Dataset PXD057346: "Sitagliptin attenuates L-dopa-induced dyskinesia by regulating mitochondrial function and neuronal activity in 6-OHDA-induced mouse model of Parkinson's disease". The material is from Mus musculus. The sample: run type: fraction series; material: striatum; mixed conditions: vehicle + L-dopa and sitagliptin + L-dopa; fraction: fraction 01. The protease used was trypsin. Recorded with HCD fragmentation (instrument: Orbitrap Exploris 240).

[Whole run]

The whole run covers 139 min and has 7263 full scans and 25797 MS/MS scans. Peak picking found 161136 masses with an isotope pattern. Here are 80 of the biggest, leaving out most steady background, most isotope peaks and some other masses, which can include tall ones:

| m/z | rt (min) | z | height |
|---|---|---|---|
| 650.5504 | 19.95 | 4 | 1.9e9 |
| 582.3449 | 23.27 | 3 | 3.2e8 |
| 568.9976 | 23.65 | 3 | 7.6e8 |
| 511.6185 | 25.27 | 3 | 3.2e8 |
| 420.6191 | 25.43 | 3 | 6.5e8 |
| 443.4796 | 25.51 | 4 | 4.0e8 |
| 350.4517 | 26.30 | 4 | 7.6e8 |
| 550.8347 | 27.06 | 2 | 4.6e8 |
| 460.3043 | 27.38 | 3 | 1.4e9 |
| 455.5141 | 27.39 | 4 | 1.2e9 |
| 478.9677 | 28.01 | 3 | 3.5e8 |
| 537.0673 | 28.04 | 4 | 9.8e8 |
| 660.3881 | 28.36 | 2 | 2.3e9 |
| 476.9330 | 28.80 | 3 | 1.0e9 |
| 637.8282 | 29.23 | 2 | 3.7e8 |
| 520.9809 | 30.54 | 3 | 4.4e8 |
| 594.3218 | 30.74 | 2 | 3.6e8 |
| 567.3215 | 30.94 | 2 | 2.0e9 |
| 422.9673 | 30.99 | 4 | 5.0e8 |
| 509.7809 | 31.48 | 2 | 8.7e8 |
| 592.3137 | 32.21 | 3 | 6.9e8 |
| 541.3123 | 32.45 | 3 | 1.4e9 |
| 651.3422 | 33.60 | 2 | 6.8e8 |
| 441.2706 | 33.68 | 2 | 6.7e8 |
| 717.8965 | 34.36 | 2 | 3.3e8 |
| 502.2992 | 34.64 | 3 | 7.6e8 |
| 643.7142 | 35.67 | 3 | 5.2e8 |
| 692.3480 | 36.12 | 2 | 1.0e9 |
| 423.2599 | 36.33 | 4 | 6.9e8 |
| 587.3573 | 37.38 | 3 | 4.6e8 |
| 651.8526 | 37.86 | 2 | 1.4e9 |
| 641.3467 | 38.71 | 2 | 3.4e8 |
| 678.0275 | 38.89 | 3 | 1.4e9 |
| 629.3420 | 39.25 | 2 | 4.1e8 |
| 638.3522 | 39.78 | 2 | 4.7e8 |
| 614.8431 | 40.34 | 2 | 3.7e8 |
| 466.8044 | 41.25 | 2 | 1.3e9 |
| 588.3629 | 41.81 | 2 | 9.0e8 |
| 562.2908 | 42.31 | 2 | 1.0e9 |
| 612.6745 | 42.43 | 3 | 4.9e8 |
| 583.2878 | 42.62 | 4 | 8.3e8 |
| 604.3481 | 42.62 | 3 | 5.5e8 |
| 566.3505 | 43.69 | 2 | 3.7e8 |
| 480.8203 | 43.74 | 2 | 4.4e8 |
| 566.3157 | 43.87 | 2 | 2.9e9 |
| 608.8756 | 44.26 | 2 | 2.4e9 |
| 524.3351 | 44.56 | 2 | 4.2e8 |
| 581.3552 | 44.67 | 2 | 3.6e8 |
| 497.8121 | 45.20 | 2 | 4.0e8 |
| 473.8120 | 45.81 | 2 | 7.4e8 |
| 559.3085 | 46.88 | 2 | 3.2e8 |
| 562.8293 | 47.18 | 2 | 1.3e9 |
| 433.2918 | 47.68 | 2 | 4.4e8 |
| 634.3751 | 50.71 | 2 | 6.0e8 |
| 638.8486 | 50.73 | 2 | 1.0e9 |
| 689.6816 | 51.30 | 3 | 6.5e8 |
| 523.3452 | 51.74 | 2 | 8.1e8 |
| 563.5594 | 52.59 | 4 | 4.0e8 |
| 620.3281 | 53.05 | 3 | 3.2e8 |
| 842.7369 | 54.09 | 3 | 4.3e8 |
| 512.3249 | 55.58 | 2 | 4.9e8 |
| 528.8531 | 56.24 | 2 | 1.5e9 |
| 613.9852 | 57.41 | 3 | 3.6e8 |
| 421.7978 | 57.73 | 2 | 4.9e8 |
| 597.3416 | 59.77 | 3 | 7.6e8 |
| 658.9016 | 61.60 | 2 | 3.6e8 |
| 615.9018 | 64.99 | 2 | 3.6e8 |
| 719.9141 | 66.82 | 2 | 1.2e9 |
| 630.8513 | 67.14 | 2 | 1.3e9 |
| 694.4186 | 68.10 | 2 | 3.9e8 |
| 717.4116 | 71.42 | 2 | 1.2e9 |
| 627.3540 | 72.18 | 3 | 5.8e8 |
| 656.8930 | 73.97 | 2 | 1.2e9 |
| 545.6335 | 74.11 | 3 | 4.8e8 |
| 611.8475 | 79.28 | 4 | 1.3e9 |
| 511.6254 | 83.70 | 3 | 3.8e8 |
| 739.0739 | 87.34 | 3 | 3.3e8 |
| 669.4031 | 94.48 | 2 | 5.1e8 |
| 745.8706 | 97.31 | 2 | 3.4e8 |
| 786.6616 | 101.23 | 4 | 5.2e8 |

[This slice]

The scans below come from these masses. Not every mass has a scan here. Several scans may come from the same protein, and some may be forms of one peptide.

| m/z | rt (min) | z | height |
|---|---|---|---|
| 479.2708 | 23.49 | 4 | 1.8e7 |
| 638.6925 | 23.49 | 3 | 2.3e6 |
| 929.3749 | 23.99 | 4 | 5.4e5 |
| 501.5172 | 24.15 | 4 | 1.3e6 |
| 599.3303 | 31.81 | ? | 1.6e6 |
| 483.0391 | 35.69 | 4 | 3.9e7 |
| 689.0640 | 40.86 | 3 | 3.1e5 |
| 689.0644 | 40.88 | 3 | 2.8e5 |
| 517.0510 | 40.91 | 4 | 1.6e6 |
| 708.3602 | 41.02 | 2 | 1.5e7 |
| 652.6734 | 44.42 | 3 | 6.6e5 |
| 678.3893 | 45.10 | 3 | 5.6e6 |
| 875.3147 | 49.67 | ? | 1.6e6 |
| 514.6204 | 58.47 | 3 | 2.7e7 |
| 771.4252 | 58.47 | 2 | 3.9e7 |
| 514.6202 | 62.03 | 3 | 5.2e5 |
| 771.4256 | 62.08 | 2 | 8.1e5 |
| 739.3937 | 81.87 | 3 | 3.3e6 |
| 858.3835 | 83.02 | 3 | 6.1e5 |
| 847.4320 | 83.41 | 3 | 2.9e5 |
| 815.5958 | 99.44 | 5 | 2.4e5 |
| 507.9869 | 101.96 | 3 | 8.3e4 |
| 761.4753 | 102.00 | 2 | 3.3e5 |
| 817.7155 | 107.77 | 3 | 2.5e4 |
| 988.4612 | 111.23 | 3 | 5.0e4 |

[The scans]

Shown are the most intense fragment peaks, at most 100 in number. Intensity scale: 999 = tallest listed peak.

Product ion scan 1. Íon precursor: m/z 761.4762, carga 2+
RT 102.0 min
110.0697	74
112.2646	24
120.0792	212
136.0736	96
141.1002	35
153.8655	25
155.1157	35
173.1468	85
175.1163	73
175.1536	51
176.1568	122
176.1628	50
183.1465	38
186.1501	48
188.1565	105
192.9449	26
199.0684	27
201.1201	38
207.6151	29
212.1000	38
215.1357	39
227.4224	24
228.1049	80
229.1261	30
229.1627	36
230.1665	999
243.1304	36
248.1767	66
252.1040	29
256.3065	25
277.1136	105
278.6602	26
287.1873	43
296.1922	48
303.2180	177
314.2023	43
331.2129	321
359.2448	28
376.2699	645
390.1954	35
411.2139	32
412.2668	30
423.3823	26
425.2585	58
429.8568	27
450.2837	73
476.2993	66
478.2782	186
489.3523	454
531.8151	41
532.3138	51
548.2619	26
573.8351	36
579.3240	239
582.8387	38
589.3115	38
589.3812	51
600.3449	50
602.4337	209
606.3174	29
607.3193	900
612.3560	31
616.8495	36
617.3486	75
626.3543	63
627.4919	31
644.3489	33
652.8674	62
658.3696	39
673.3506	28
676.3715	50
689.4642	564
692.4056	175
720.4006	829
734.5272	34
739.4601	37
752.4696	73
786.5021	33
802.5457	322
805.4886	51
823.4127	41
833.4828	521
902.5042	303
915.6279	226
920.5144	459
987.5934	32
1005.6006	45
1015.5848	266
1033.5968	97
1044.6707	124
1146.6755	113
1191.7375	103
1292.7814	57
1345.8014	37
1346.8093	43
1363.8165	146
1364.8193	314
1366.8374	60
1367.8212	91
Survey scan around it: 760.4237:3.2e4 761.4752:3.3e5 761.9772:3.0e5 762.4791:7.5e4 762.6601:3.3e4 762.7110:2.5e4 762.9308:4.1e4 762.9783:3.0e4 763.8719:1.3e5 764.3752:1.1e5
Candidates:
1) (tmt)-TFELISIIK(tmt) (very strong, 99%)
From: Receptor-type tyrosine-protein phosphatase zeta (Ptprz1, B9EKR1)
Peak annotations: imm(F) 120.0792; int(IS) 201.1201; int(EL-CO) 215.1357; intact tag 230.1665; int(EL) 243.1304; int(FE) 277.1136; int(LIS-H2O) 296.1922; a1 303.2180; int(LIS) 314.2023; b1 331.2129; y1-NH3 359.2448; y1 376.2699; int(FEL) 390.1954; a2 450.2837; b2 478.2782; y2 489.3523; a3 579.3240; b3-H2O 589.3115; y3 602.4337; b3 607.3193; y4 689.4642; a4 692.4056; b4 720.4006; parent-H2O++ 752.4696; y5 802.5457; a5 805.4886; b5 833.4828; b6-H2O 902.5042; y6 915.6279; b6 920.5144; a7 1005.6006; b7-H2O 1015.5848; b7 1033.5968; y7 1044.6707; b8 1146.6755; y8 1191.7375

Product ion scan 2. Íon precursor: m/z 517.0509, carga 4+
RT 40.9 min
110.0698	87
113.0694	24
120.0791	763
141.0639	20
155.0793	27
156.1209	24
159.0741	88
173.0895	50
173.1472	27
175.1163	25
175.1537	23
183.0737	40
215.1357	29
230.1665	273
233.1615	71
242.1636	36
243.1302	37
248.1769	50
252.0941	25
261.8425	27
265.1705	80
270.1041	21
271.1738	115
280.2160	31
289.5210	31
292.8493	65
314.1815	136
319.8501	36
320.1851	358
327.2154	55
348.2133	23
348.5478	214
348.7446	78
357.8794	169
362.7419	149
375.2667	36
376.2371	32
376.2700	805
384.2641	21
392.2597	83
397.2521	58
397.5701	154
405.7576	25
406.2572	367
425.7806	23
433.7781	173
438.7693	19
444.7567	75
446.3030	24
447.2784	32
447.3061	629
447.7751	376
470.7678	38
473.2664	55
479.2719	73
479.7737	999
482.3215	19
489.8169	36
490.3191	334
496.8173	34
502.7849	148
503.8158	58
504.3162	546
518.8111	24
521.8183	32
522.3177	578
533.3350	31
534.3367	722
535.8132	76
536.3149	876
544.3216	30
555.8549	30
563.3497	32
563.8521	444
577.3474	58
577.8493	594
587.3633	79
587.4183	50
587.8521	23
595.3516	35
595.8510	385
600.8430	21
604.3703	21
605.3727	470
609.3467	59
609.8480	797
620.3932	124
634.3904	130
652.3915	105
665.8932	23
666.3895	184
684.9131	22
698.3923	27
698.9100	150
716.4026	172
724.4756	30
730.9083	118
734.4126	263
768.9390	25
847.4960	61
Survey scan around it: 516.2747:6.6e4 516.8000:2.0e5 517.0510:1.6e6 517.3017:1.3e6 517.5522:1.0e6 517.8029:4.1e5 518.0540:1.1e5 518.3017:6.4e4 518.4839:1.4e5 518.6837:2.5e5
Candidates:
1) (tmt)-K(tmt)HSM(ox)LFIEASAK(tmt) (very strong, 99%)
From: Ras-related protein Rab-18 (Rab18, P35293)
Peak annotations: imm(H) 110.0698; imm(F) 120.0791; int(AS-H2O) 141.0639; int(AS) 159.0741; int(IE-CO) 215.1357; intact tag 230.1665; b2+++ 242.1636; int(IE) 243.1302; b3+++ 271.1738; b4+++ 320.1851; b5+++ 357.8794; b2++ 362.7419; y1 376.2700; b3-H2O++ 397.2521; b3++ 406.2572; y2 447.3061; b4-H2O++ 470.7678; b4++ 479.7737; y3 534.3367; b5++ 536.3149; y4-H2O 587.3633; b1 587.4183; b6-H2O++ 600.8430; y4 605.3727; b6++ 609.8480; b7++ 666.3895; y5-H2O 716.4026; b2 724.4756; b8++ 730.9083; y5 734.4126; y6 847.4960

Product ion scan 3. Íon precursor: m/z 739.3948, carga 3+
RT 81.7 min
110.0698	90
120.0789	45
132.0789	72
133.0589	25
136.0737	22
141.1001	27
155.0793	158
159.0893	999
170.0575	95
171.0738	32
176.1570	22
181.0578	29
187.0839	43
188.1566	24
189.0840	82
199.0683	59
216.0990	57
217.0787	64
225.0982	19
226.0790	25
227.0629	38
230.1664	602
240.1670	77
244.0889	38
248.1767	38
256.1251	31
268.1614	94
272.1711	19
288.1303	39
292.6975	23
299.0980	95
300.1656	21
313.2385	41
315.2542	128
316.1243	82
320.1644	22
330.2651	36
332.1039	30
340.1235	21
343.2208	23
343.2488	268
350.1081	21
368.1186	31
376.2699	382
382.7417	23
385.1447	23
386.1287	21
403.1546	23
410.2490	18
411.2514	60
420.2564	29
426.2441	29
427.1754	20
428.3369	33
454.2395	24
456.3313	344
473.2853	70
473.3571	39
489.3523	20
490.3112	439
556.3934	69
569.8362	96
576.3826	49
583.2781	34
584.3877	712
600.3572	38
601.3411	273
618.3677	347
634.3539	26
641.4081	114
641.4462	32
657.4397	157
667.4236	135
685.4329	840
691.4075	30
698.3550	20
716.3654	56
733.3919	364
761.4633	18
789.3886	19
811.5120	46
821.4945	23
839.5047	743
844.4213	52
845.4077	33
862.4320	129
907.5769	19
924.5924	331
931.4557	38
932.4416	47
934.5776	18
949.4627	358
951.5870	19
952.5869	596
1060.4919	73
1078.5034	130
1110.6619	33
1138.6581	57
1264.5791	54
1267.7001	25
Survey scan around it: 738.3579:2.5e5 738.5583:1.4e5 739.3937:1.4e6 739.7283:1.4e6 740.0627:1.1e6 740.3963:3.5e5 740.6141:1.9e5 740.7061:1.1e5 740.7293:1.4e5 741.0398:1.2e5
Candidates:
1) (tmt)-IIQTPGLWESEN(deam)QNK(tmt) (very strong, 99%)
From: Ras-related protein Rab-18 (Rab18, P35293)
Peak annotations: int(PG) 155.0793; imm(W) 159.0893; int(ES-CO) 189.0840; int(ES-H2O) 199.0683; int(ES) 217.0787; intact tag 230.1664; int(N(deam)Q) 244.0889; int(TPG) 256.1251; int(PGL) 268.1614; int(LW-CO) 272.1711; int(WE-CO) 288.1303; int(LW) 300.1656; a1 315.2542; int(WE) 316.1243; int(SEN(deam)) 332.1039; b1 343.2488; y1 376.2699; int(WES-H2O) 385.1447; int(WES) 403.1546; a2 428.3369; int(PGLW) 454.2395; b2 456.3313; y2-NH3 473.2853; y2 490.3112; a3 556.3934; int(PGLWE) 583.2781; b3 584.3877; y3-H2O 600.3572; y3-NH3 601.3411; y3 618.3677; a4 657.4397; b4-H2O 667.4236; b4 685.4329; y4-NH3 716.3654; y4 733.3919; a6 811.5120; b6-H2O 821.4945; b6 839.5047; y5-H2O 844.4213; y5-NH3 845.4077; y5 862.4320; a7 924.5924; y6-H2O 931.4557; y6-NH3 932.4416; b7-H2O 934.5776; y6 949.4627; b7 952.5869; y7-H2O 1060.4919; y7 1078.5034; a8 1110.6619; b8 1138.6581; y8 1264.5791; b9 1267.7001

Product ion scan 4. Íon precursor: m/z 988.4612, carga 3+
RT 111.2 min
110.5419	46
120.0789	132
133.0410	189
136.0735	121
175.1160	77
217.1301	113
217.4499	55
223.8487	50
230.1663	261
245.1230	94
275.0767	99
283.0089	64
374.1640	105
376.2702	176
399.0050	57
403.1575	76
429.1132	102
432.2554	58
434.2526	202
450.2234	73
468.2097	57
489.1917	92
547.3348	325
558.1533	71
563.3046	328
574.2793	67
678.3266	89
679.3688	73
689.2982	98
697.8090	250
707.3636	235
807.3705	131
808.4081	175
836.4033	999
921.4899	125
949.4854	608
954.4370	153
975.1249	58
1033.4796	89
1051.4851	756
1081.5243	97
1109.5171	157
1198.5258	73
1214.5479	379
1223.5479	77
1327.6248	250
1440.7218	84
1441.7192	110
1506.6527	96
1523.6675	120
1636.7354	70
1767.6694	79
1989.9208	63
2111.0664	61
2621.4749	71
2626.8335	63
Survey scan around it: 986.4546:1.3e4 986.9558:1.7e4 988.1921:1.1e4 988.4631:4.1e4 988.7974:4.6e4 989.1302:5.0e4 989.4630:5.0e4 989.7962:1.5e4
Candidates:
1) (tmt)-GFIC(cam)EIC(cam)NNGEILYPFEDISTSR (very strong, 99%)
From: Pleckstrin homology domain-containing family M member 3 (Plekhm3, Q8BM47)
Peak annotations: imm(F) 120.0789; imm(C(cam)) 133.0410; imm(Y) 136.0735; y1 175.1160; intact tag 230.1663; y2-NH3 245.1230; int(C(cam)N) 275.0767; int(PFE) 374.1640; int(IC(cam)E) 403.1575; b2 434.2526; y4 450.2234; int(PFED) 489.1917; b3 547.3348; y5 563.3046; y6 678.3266; a4 679.3688; int(PFEDIS) 689.2982; b4 707.3636; y7 807.3705; a5 808.4081; b5 836.4033; a6 921.4899; b6 949.4854; y8 954.4370; y9-H2O 1033.4796; y9 1051.4851; a7 1081.5243; b7 1109.5171; y10 1214.5479; b8 1223.5479; y11 1327.6248; y12 1440.7218; y12 M+1 1441.7192; b11 1523.6675; b12 1636.7354

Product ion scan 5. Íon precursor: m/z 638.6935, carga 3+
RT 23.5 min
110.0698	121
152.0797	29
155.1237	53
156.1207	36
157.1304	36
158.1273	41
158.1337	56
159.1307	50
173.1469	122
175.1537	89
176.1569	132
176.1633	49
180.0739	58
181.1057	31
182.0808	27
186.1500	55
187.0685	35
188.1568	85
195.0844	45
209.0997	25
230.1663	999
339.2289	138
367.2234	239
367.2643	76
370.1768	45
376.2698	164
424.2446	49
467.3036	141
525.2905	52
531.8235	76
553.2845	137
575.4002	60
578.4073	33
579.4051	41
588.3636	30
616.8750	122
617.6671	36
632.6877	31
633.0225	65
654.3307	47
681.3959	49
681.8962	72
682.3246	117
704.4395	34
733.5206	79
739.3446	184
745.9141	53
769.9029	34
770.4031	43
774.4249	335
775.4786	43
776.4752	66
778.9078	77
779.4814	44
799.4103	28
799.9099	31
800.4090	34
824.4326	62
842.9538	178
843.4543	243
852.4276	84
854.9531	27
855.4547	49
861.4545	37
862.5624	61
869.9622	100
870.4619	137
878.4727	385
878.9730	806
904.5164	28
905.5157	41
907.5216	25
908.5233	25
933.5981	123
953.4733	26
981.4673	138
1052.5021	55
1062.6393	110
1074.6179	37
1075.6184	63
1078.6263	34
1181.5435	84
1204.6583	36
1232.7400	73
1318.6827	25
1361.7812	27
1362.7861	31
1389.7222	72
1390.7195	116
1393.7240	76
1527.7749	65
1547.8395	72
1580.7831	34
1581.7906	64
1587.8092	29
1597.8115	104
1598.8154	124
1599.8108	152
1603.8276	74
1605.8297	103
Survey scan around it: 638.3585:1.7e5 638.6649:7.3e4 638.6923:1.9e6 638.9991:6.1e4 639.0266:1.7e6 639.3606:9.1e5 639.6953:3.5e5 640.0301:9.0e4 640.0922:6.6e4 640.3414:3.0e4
Candidates:
1) (tmt)-HGEEGIEAEK(tmt)K(tmt) (very strong, 99%)
From: Damage-control phosphatase ARMT1 (Armt1, A6H630)
Peak annotations: imm(H) 110.0698; intact tag 230.1663; a1 339.2289; b1 367.2234; y2++ 367.2643; b5++ 370.1768; y1 376.2698; b2 424.2446; y4++ 467.3036; a3 525.2905; y5++ 531.8235; b3 553.2845; y6++ 588.3636; y7++ 616.8750; parent-H2O+++ 632.6877; parent-H2O+++ M+1 633.0225; a4 654.3307; y8++ 681.3959; y8++ M+1 681.8962; b4 682.3246; y2 733.5206; b5 739.3446; y9++ 745.9141; b10++ 769.9029; b10++ M+1 770.4031; y10++ 774.4249; a6 824.4326; b6 852.4276; y3 862.5624; y4 933.5981; a7 953.4733; b7 981.4673; b8 1052.5021; y5 1062.6393; b9 1181.5435; y7 1232.7400; y8 1361.7812; y8 M+1 1362.7861; y10 1547.8395

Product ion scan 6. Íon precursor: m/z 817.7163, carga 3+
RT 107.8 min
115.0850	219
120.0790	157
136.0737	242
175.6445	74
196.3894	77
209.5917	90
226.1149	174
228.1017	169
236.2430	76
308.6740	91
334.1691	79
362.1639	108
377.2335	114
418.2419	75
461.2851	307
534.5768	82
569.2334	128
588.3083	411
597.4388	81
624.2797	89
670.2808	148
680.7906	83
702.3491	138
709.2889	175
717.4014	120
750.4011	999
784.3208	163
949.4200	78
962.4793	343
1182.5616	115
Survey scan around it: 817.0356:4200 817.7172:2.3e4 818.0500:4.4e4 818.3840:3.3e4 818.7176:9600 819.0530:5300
Candidates:
1) (tmt)-TSC(triox)TGGPQLFGYPDPTYLTR (weak, 40%)
From: Probable E3 ubiquitin-protein ligase DTX3 (Dtx3, Q80V91), if the peptide is right
Peak annotations: imm(F) 120.0790; imm(Y) 136.0737; int(PQ) 226.1149; int(PTY) 362.1639; b2 418.2419; b3 569.2334; b4 670.2808; b5-H2O 709.2889; y6 750.4011; b6 784.3208; y8 962.4793; y10 1182.5616

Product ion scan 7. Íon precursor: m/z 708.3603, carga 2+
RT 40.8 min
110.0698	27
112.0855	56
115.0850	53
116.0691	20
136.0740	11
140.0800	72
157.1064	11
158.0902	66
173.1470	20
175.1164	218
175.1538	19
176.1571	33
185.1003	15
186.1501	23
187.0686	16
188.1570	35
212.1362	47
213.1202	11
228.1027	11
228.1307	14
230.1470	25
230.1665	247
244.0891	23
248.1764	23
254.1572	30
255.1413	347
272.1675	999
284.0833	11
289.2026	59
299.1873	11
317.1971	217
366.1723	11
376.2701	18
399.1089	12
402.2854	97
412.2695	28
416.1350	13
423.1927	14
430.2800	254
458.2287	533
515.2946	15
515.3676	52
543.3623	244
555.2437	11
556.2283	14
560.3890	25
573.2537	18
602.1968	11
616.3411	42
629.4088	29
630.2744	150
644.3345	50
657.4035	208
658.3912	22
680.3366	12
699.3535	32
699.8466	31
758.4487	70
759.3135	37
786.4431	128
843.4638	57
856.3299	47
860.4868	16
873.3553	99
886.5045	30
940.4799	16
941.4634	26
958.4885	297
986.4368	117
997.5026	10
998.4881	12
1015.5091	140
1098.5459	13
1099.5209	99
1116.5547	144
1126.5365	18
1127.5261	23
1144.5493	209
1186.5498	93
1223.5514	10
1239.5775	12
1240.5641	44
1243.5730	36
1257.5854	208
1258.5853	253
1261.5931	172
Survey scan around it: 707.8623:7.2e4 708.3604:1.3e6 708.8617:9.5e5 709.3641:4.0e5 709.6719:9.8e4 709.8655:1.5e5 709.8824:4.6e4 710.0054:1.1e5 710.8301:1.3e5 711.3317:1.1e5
Candidates:
1) (tmt)-SLLNEGDGEPR (very strong, 99%)
From: Damage-control phosphatase ARMT1 (Armt1, A6H630)
Peak annotations: imm(R-NH3) 112.0855; y1-H2O 157.1064; y1-NH3 158.0902; y1 175.1164; int(EG) 187.0686; int(LN) 228.1307; intact tag 230.1665; int(NE) 244.0891; y2-H2O 254.1572; y2-NH3 255.1413; y2 272.1675; a1 289.2026; b1 317.1971; a2 402.2854; b2-H2O 412.2695; int(NEGD) 416.1350; b2 430.2800; y4 458.2287; a3 515.3676; b3 543.3623; y5-H2O 555.2437; y5-NH3 556.2283; y5 573.2537; a4 629.4088; y6 630.2744; b4 657.4035; parent-H2O++ 699.3535; parent-NH3++ 699.8466; a5 758.4487; y7 759.3135; b5 786.4431; b6 843.4638; y8-NH3 856.3299; y8 873.3553; b7-H2O 940.4799; b7-NH3 941.4634; b7 958.4885; y9 986.4368; b8-H2O 997.5026; b8-NH3 998.4881; b8 1015.5091; y10 1099.5209; a9 1116.5547; b9-H2O 1126.5365; b9-NH3 1127.5261; b9 1144.5493

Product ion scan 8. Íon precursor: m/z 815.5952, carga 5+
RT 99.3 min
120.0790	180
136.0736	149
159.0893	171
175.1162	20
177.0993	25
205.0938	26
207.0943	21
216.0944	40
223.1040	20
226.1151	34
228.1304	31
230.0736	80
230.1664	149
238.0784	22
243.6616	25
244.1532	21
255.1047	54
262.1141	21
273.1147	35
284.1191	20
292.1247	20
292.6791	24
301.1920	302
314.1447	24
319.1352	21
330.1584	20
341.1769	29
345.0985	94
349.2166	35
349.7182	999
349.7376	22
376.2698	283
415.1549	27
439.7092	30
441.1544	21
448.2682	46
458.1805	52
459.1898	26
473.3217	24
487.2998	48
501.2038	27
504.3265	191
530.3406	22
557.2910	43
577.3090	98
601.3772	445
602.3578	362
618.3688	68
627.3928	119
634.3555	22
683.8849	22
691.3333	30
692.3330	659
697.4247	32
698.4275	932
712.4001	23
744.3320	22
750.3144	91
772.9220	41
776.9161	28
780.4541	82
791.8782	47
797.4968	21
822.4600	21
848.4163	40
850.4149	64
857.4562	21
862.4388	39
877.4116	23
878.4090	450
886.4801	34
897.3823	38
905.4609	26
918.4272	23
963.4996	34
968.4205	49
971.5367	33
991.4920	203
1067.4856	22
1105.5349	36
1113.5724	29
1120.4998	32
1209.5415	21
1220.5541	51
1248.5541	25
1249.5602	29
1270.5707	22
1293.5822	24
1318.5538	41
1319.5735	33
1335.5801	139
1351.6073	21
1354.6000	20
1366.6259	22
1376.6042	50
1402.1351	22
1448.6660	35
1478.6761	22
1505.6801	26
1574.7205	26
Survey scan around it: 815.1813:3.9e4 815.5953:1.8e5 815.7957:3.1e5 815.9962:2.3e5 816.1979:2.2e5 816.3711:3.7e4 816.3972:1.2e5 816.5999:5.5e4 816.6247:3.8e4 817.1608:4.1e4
Candidates:
1) (tmt)-AFEDWLNDDLGSYQGAQENRYVGFGNTVPPQK(tmt) (strong, 90%)
From: ADP-ribosylation factor GTPase-activating protein 1 (Arfgap1, Q9EPJ9)
Peak annotations: imm(F) 120.0790; imm(Y) 136.0736; imm(W) 159.0893; int(GF-CO) 177.0993; int(GF) 205.0938; int(NT) 216.0944; int(PQ) 226.1151; int(LN) 228.1304; int(ND) 230.0736; intact tag 230.1664; y2-NH3++ 244.1532; int(GNT-H2O) 255.1047; int(GFG) 262.1141; int(GNT) 273.1147; int(YQ) 292.1247; y3-NH3++ 292.6791; y3++ 301.1920; int(FGN) 319.1352; int(NDD) 345.0985; y4++ 349.7182; y1 376.2698; b2 448.2682; int(LNDD) 458.1805; y2-NH3 487.2998; y2 504.3265; b3 577.3090; y3 601.3772; b4 692.3330; y4 698.4275; y5 797.4968; a5 850.4149; b5 878.4090; a6 963.4996; b6 991.4920; b7 1105.5349; b8 1220.5541; b9-NH3 1318.5538; b9 1335.5801; b21++ 1351.6073; b10 1448.6660; b11 1505.6801; b12-H2O 1574.7205

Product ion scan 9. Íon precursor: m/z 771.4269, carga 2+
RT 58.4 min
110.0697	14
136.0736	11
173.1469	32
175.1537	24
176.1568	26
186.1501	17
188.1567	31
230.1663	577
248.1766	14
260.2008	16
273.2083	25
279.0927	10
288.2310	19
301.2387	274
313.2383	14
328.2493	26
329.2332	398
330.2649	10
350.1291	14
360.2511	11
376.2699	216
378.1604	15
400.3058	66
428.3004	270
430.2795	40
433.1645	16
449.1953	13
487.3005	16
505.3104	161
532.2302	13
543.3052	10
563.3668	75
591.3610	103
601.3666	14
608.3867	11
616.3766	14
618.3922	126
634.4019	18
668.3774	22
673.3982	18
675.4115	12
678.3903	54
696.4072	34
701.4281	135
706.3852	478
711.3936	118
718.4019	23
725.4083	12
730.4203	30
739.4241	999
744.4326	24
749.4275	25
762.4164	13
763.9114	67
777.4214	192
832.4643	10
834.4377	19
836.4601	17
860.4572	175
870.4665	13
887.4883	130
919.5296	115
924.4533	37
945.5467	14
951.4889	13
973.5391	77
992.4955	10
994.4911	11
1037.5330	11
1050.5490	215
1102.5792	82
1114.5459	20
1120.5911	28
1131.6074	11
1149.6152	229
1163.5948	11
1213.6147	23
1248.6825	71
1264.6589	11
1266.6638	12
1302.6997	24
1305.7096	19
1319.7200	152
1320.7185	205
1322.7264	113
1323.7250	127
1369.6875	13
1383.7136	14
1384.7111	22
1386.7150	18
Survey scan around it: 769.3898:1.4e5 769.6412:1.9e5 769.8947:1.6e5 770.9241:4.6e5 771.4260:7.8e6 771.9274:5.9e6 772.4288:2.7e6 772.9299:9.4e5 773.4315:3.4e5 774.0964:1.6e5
Candidates:
1) (tmt)-VVYDAM(ox)IEK(tmt) (very strong, 99%)
From: Receptor-type tyrosine-protein phosphatase zeta (Ptprz1, B9EKR1)
Peak annotations: imm(Y) 136.0736; intact tag 230.1663; a1 301.2387; b1 329.2332; int(YDA) 350.1291; y1 376.2699; int(VYD) 378.1604; a2 400.3058; b2 428.3004; int(VYDA) 449.1953; y2-H2O 487.3005; y2 505.3104; a3 563.3668; b3 591.3610; y3-NH3 601.3666; y3 618.3922; a4 678.3903; y4-CH4SO 701.4281; b4 706.3852; parent-CH4SO++ 739.4241; a5 749.4275; parent-H2O++ 762.4164; b5 777.4214; y5 836.4601; b6-CH4SO 860.4572; y6-CH4SO 887.4883; b6 924.4533; y6 951.4889; b7-CH4SO 973.5391; b7 1037.5330; y7-CH4SO 1050.5490; b8-CH4SO 1102.5792; y7 1114.5459; y8-CH4SO 1149.6152; y8 1213.6147

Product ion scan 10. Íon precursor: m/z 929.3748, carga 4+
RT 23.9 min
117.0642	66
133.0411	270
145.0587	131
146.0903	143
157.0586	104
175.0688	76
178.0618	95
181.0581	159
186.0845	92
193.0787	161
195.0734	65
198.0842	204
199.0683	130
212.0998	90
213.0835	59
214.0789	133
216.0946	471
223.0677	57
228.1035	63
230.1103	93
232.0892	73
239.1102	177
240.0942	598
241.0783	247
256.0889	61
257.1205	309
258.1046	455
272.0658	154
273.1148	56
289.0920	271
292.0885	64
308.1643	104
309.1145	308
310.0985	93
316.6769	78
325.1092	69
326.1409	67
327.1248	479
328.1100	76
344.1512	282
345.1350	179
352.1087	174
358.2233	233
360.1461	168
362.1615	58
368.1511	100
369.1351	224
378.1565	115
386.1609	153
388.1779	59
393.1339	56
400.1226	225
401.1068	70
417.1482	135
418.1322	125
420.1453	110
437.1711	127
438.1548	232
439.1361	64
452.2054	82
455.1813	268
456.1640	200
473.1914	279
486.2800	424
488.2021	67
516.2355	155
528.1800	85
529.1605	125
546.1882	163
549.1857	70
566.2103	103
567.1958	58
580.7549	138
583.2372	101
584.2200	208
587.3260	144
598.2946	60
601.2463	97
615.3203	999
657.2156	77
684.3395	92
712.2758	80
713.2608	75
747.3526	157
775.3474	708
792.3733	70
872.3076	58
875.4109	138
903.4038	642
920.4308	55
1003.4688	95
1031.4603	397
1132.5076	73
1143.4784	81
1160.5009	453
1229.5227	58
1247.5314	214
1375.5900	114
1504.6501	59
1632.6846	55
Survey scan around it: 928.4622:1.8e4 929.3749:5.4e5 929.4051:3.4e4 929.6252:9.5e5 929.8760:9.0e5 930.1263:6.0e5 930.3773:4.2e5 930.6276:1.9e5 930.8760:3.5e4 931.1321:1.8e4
Candidates:
1) (tmt)-QQEC(cam)QQESQQEC(cam)QQESQQESQQESQQGSS (strong, 90%)
From: Protein S100-A16 (S100a16, Q9D708)
Peak annotations: imm(C(cam)) 133.0411; y2-H2O 175.0688; y2 193.0787; y3-H2O 232.0892; int(QGS) 273.1148; int(SQQ-H2O) 326.1409; int(QES-H2O) 327.1248; int(SQQ) 344.1512; int(QES) 345.1350; b1 358.2233; y4-H2O 360.1461; int(QQE-H2O) 368.1511; y4 378.1565; int(QQE) 386.1609; int(QEC(cam)-H2O) 400.1226; int(C(cam)QQ) 417.1482; int(QEC(cam)) 418.1322; int(QQES) 473.1914; b2 486.2800; y5-H2O 488.2021; int(QEC(cam)Q) 546.1882; a3 587.3260; b3-NH3 598.2946; b3 615.3203; a4 747.3526; b4 775.3474; a5 875.4109; b5 903.4038; a6 1003.4688; b6 1031.4603; a7 1132.5076; b7-NH3 1143.4784; b7 1160.5009; b8-H2O 1229.5227; b8 1247.5314; b9 1375.5900; b11 1632.6846

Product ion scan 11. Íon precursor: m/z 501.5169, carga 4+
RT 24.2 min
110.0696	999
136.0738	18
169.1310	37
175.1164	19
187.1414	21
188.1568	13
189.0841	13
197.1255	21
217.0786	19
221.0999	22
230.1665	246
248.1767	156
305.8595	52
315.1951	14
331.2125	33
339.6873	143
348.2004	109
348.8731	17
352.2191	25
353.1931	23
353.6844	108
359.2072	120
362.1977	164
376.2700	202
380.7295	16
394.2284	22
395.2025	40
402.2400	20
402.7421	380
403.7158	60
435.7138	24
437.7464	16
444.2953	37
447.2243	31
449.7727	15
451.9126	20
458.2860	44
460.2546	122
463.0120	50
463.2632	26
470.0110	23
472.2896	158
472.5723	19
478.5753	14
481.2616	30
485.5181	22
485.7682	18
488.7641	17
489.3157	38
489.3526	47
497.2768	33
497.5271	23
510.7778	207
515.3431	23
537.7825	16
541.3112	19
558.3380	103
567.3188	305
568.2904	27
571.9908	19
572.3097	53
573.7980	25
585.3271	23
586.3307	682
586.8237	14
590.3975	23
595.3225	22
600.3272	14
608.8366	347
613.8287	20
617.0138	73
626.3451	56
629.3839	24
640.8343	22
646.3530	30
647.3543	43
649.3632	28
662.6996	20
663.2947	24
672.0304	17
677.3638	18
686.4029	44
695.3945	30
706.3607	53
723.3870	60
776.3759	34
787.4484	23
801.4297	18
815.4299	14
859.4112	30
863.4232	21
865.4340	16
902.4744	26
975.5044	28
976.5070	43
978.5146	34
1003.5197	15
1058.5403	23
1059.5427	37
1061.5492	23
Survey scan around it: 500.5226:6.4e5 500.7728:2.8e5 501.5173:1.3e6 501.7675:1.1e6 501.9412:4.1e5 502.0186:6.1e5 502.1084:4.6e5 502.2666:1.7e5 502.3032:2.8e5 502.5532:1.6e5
Candidates:
1) (tmt)-ELNHM(ox)LTDTGNRK(tmt) (very strong, 99%)
From: Protein S100-A16 (S100a16, Q9D708)
Peak annotations: imm(H) 110.0696; int(TD-CO) 189.0841; int(TD) 217.0786; intact tag 230.1665; y3-NH3++ 315.1951; a1 331.2125; y4++ 352.2191; b4-H2O++ 353.1931; b4-NH3++ 353.6844; b1 359.2072; b4++ 362.1977; y1 376.2700; y5-NH3++ 394.2284; y5++ 402.7421; b5++ 435.7138; a2 444.2953; y6++ 460.2546; b2 472.2896; parent-CH4SO++++ 485.5181; parent-CH4SO++++ M+1 485.7682; y7++ 510.7778; y2-NH3 515.3431; a3 558.3380; y8++ 567.3188; b3 586.3307; y9-CH4SO++ 608.8366; y3-NH3 629.3839; y9++ 640.8343; y4-NH3 686.4029; a4 695.3945; b4-NH3 706.3607; b4 723.3870; y5-NH3 787.4484; y6-NH3 902.4744; y7-NH3 1003.5197

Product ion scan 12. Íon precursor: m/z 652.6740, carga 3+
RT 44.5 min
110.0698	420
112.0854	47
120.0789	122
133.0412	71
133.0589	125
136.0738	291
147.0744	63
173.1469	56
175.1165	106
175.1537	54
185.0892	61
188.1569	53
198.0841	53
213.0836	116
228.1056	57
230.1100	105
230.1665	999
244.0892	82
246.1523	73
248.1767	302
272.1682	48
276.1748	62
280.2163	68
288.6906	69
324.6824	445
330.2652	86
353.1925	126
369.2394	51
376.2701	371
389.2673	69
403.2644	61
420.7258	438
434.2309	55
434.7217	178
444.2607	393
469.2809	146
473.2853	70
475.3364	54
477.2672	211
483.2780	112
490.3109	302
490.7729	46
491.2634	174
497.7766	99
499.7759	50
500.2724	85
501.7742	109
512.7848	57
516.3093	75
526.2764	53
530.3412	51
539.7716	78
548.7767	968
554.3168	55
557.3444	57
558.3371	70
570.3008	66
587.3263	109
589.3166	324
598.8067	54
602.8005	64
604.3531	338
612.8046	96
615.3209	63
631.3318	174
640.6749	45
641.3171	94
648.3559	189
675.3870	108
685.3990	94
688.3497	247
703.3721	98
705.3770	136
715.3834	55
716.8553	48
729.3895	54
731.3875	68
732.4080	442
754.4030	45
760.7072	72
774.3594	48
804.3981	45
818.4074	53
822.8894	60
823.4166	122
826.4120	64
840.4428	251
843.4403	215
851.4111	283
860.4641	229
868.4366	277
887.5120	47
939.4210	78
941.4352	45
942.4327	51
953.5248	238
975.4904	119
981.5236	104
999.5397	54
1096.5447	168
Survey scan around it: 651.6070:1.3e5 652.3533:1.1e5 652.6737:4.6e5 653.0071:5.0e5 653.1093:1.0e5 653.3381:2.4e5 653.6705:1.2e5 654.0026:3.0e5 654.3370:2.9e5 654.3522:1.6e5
Candidates:
1) (tmt)-RFDGYLN(deam)QGANNK(tmt) (very strong, 99%)
From: Long-chain fatty acid transport protein 4 (Slc27a4, Q91VE0)
Peak annotations: imm(R-NH3) 112.0854; imm(F) 120.0789; imm(Y) 136.0738; intact tag 230.1665; int(N(deam)Q) 244.0892; b3++ 324.6824; b4++ 353.1925; y1 376.2701; b5++ 434.7217; y2-NH3 473.2853; y2 490.3109; b6++ 491.2634; b2-NH3 516.3093; b7-H2O++ 539.7716; b7++ 548.7767; y3-NH3 587.3263; y3 604.3531; b8++ 612.8046; b3-NH3 631.3318; b9++ 641.3171; b3 648.3559; y4 675.3870; b4-NH3 688.3497; b4 705.3770; y5-NH3 715.3834; y5 732.4080; a5 840.4428; y6-NH3 843.4403; b5-NH3 851.4111; y6 860.4641; b5 868.4366; a6 953.5248; y7 975.4904; b6 981.5236; b7 1096.5447

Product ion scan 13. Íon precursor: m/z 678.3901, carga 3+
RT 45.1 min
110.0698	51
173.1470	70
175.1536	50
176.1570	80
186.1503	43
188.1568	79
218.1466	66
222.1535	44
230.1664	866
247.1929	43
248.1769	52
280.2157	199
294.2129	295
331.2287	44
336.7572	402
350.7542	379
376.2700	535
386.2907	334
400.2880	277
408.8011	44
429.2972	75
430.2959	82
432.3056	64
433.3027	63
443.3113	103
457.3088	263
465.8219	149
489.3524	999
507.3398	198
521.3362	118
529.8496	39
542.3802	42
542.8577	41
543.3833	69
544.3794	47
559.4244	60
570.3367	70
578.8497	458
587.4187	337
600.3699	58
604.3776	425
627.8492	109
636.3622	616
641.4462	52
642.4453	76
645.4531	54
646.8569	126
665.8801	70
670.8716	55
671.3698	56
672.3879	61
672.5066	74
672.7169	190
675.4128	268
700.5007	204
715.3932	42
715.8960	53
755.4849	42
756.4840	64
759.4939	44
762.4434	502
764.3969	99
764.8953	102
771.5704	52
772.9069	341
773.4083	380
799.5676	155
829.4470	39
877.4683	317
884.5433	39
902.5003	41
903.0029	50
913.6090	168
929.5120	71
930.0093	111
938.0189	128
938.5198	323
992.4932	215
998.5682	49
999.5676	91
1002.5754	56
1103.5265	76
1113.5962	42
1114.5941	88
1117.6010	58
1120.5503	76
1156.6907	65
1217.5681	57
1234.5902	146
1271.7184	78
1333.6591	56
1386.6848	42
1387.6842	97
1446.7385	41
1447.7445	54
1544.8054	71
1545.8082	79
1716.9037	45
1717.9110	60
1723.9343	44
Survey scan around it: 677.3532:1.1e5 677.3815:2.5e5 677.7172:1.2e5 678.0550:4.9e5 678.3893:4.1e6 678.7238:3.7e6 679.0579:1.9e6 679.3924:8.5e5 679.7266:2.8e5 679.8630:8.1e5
Candidates:
1) (tmt)-K(tmt)LVNQDDSADLK(tmt) (very strong, 99%)
From: Microtubule cross-linking factor 1 (Mtcl1, Q3UHU5)
Peak annotations: intact tag 230.1664; b1++ 294.2129; b2++ 350.7542; y1 376.2700; b3++ 400.2880; b4++ 457.3088; y2 489.3524; b5++ 521.3362; a1 559.4244; b6-NH3++ 570.3367; b6++ 578.8497; b1 587.4187; y3 604.3776; b7-NH3++ 627.8492; b7++ 636.3622; b8-H2O++ 670.8716; b8-NH3++ 671.3698; parent-H2O+++ 672.3879; a2 672.5066; parent-NH3+++ 672.7169; y4 675.4128; b2 700.5007; b9++ 715.3932; b9++ M+1 715.8960; y5 762.4434; b10-NH3++ 764.3969; b10-NH3++ M+1 764.8953; a3 771.5704; b10++ 772.9069; b10++ M+1 773.4083; b3 799.5676; b11++ 829.4470; y6 877.4683; b4 913.6090; y7 992.4932; y8-NH3 1103.5265; y8 1120.5503; b6 1156.6907; y9-NH3 1217.5681; y9 1234.5902; b7 1271.7184; y10 1333.6591; y11 1446.7385; y11 M+1 1447.7445; b10 1544.8054; b10 M+1 1545.8082

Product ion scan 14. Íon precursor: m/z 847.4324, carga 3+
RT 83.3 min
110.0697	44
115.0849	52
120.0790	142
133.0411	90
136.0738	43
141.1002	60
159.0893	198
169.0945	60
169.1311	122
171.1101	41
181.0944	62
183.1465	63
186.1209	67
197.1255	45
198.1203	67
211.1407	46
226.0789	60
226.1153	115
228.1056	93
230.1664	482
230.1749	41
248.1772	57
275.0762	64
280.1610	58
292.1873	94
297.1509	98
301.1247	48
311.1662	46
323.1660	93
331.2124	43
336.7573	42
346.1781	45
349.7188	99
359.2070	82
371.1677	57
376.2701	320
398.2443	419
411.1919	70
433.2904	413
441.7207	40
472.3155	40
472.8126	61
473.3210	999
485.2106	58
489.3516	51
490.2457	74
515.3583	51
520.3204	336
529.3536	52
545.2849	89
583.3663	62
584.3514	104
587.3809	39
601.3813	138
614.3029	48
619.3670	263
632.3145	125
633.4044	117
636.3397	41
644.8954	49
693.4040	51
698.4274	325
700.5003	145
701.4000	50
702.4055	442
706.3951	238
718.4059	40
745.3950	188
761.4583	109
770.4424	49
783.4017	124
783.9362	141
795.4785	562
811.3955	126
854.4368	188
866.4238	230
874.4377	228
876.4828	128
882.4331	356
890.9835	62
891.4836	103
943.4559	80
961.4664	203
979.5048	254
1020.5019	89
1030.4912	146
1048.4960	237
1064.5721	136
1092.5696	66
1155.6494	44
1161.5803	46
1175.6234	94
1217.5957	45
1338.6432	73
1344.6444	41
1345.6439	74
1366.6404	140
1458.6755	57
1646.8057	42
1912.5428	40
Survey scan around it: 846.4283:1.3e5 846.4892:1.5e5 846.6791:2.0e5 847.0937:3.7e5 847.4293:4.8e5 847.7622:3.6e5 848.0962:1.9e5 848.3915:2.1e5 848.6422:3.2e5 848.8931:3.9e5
Candidates:
1) (tmt)-EWSLESSPAQNWTPPQPK(tmt) (very strong, 99%)
From: ADP-ribosylation factor GTPase-activating protein 1 (Arfgap1, Q9EPJ9)
Peak annotations: imm(W) 159.0893; intact tag 230.1664; int(PAQ) 297.1509; int(PPQ) 323.1660; a1 331.2124; y4++ 349.7188; b1 359.2070; y1 376.2701; y5++ 398.2443; int(PAQN) 411.1919; y2 473.3210; b2 545.2849; y3-H2O 583.3663; y3-NH3 584.3514; y3 601.3813; b3-H2O 614.3029; b3 632.3145; y4 698.4274; b4 745.3950; y5 795.4785; b5 874.4377; b6-H2O 943.4559; b6 961.4664; a7 1020.5019; b7-H2O 1030.4912; b7 1048.4960; b10 1344.6444; b11 1458.6755

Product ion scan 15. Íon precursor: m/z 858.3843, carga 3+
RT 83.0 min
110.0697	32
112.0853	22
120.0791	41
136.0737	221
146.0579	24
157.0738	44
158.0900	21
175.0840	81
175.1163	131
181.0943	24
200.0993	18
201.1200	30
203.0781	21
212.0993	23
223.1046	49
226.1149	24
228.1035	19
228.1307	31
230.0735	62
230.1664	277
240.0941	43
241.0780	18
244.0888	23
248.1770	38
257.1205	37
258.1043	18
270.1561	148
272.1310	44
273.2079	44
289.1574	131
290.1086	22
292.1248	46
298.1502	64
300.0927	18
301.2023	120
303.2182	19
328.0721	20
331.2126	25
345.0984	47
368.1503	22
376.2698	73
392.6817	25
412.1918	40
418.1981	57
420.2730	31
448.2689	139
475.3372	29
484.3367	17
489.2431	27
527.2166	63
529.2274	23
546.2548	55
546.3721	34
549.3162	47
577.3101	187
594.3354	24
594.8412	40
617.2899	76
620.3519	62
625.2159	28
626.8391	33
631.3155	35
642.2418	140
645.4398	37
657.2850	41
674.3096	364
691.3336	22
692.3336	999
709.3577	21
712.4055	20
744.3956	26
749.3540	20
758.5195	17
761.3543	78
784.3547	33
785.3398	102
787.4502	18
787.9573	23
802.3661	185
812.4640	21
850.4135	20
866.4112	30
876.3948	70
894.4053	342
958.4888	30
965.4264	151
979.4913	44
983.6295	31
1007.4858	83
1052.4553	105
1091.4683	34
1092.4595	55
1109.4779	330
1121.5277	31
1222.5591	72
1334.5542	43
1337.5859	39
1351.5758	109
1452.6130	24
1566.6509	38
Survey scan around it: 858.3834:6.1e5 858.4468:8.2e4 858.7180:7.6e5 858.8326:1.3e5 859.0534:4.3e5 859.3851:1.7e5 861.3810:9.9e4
Compared with scan 8, this peptide measures about 1500.81 Da lighter. Recurring here: scan 8's b2, b3 and b4.
Candidates:
1) (tmt)-AFEDW(ox)LNDDLGSYQGAQENR (strong, 90%)
From: ADP-ribosylation factor GTPase-activating protein 1 (Arfgap1, Q9EPJ9)
Peak annotations: imm(R-NH3) 112.0853; imm(F) 120.0791; imm(Y) 136.0737; y1-NH3 158.0900; y1 175.1163; int(AQ) 200.0993; int(LN) 228.1307; int(ND) 230.0735; intact tag 230.1664; int(QE-H2O) 240.0941; int(EN) 244.0888; int(QGA) 257.1205; int(QE) 258.1043; y2-NH3 272.1310; a1 273.2079; y2 289.1574; int(YQ) 292.1248; b1 301.2023; int(NDD) 345.0984; y7-H2O++ 392.6817; y3 418.1981; a2 420.2730; b2 448.2689; y4-NH3 529.2274; y4 546.2548; a3 549.3162; b3 577.3101; y5 617.2899; y6-NH3 657.2850; y6 674.3096; b4 692.3336; y7-H2O 784.3547; y7-NH3 785.3398; y7 802.3661; a5 866.4112; b5-H2O 876.3948; b5 894.4053; y8 965.4264; a6 979.4913; b6 1007.4858; y9 1052.4553; y10-H2O 1091.4683; y10-NH3 1092.4595; y10 1109.4779; b7 1121.5277; y11 1222.5591; b9-NH3 1334.5542; y12 1337.5859; b9 1351.5758; y13 1452.6130; y14 1566.6509

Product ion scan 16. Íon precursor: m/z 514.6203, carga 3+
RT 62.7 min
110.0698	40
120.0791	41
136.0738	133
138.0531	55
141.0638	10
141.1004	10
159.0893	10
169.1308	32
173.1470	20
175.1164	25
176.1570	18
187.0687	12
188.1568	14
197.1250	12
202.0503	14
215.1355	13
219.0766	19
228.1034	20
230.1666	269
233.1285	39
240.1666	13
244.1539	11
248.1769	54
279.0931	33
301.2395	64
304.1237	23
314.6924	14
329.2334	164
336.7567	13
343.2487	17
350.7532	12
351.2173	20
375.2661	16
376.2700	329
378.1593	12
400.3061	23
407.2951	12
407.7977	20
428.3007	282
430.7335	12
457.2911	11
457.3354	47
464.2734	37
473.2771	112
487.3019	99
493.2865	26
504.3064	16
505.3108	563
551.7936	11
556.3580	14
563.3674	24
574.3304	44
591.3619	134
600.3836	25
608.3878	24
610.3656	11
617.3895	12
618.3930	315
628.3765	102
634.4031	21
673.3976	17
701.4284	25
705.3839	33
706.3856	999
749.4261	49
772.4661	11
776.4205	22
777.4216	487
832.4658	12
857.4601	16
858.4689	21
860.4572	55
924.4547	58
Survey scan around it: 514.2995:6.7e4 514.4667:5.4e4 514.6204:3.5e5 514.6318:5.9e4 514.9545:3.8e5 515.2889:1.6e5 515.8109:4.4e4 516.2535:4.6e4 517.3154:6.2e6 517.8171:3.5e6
Same neutral mass as scan 9, at another charge, but 4 min later. The peaks in common include that scan's b2, b3, b4, b5, b6, y1, y2 and y3.
Candidates:
1) (tmt)-VVYDAM(ox)IEK(tmt) (very strong, 99%)
From: Receptor-type tyrosine-protein phosphatase zeta (Ptprz1, B9EKR1)
Peak annotations: imm(Y) 136.0738; int(DA) 187.0687; int(AM(ox)) 219.0766; intact tag 230.1666; y2-H2O++ 244.1539; int(YD) 279.0931; a1 301.2395; b1 329.2334; y1 376.2700; int(VYD) 378.1593; a2 400.3061; b2 428.3007; y2-H2O 487.3019; parent-CH4SO+++ 493.2865; y2 505.3108; a3 563.3674; b3 591.3619; y3-H2O 600.3836; y3 618.3930; y4-CH4SO 701.4284; b4 706.3856; a5 749.4261; y5-CH4SO 772.4661; b5 777.4216; b6-CH4SO 860.4572; b6 924.4547

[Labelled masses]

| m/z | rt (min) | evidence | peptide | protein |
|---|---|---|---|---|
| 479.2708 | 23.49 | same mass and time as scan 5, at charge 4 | (tmt)-HGEEGIEAEK(tmt)K(tmt) | Armt1 |
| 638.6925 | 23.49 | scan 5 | (tmt)-HGEEGIEAEK(tmt)K(tmt) | Armt1 |
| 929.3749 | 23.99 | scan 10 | (tmt)-QQEC(cam)QQESQQEC(cam)QQESQQESQQESQQGSS | S100a16 |
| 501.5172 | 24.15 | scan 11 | (tmt)-ELNHM(ox)LTDTGNRK(tmt) | S100a16 |
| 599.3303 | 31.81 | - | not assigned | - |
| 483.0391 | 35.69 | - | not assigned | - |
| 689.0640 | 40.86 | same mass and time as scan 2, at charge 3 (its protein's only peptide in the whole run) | (tmt)-K(tmt)HSM(ox)LFIEASAK(tmt) | Rab18 (rests on one peptide) |
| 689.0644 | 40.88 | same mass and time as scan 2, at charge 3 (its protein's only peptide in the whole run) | (tmt)-K(tmt)HSM(ox)LFIEASAK(tmt) | Rab18 (rests on one peptide) |
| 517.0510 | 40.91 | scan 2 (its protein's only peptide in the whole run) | (tmt)-K(tmt)HSM(ox)LFIEASAK(tmt) | Rab18 (rests on one peptide) |
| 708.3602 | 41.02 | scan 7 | (tmt)-SLLNEGDGEPR | Armt1 |
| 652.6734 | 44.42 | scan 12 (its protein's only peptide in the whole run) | (tmt)-RFDGYLN(deam)QGANNK(tmt) | Slc27a4 (rests on one peptide) |
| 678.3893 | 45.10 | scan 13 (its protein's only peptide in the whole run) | (tmt)-K(tmt)LVNQDDSADLK(tmt) | Mtcl1 (rests on one peptide) |
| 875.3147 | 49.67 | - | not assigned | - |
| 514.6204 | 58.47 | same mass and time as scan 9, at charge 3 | (tmt)-VVYDAM(ox)IEK(tmt) | Ptprz1 |
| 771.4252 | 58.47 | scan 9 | (tmt)-VVYDAM(ox)IEK(tmt) | Ptprz1 |
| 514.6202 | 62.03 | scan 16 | (tmt)-VVYDAM(ox)IEK(tmt) | Ptprz1 |
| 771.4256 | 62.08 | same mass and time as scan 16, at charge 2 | (tmt)-VVYDAM(ox)IEK(tmt) | Ptprz1 |
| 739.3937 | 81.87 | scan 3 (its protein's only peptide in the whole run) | (tmt)-IIQTPGLWESEN(deam)QNK(tmt) | Rab18 (rests on one peptide) |
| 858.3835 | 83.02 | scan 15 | (tmt)-AFEDW(ox)LNDDLGSYQGAQENR | Arfgap1 |
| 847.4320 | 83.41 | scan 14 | (tmt)-EWSLESSPAQNWTPPQPK(tmt) | Arfgap1 |
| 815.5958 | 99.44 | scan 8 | (tmt)-AFEDWLNDDLGSYQGAQENRYVGFGNTVPPQK(tmt) | Arfgap1 |
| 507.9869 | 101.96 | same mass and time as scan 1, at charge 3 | (tmt)-TFELISIIK(tmt) | Ptprz1 |
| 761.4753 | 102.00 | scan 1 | (tmt)-TFELISIIK(tmt) | Ptprz1 |
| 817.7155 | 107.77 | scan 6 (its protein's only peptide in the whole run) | (tmt)-TSC(triox)TGGPQLFGYPDPTYLTR (only a guess) | Dtx3, if the peptide is right (rests on one peptide) |
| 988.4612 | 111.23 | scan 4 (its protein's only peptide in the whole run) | (tmt)-GFIC(cam)EIC(cam)NNGEILYPFEDISTSR | Plekhm3 (rests on one peptide) |

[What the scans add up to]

- Scans 1, 9 and 16: 2 peptides of Receptor-type tyrosine-protein phosphatase zeta (Ptprz1, B9EKR1). These scans cover residues 337-345 and 2198-2206 of its 2312 residues.
- Scans 2 and 3: 2 peptides of Ras-related protein Rab-18 (Rab18, P35293). These scans cover residues 142-153 and 169-183 of its 206 residues.
- Scans 5 and 7: 2 peptides of Damage-control phosphatase ARMT1 (Armt1, A6H630). These scans cover residues 47-57 and 97-107 of its 439 residues.
- Scans 8, 14 and 15: 3 peptides of ADP-ribosylation factor GTPase-activating protein 1 (Arfgap1, Q9EPJ9). These scans cover residues 123-140 and 163-194 of its 414 residues.
- Scans 10 and 11: 2 peptides of Protein S100-A16 (S100a16, Q9D708). These scans cover residues 45-57 and 96-124 of its 124 residues.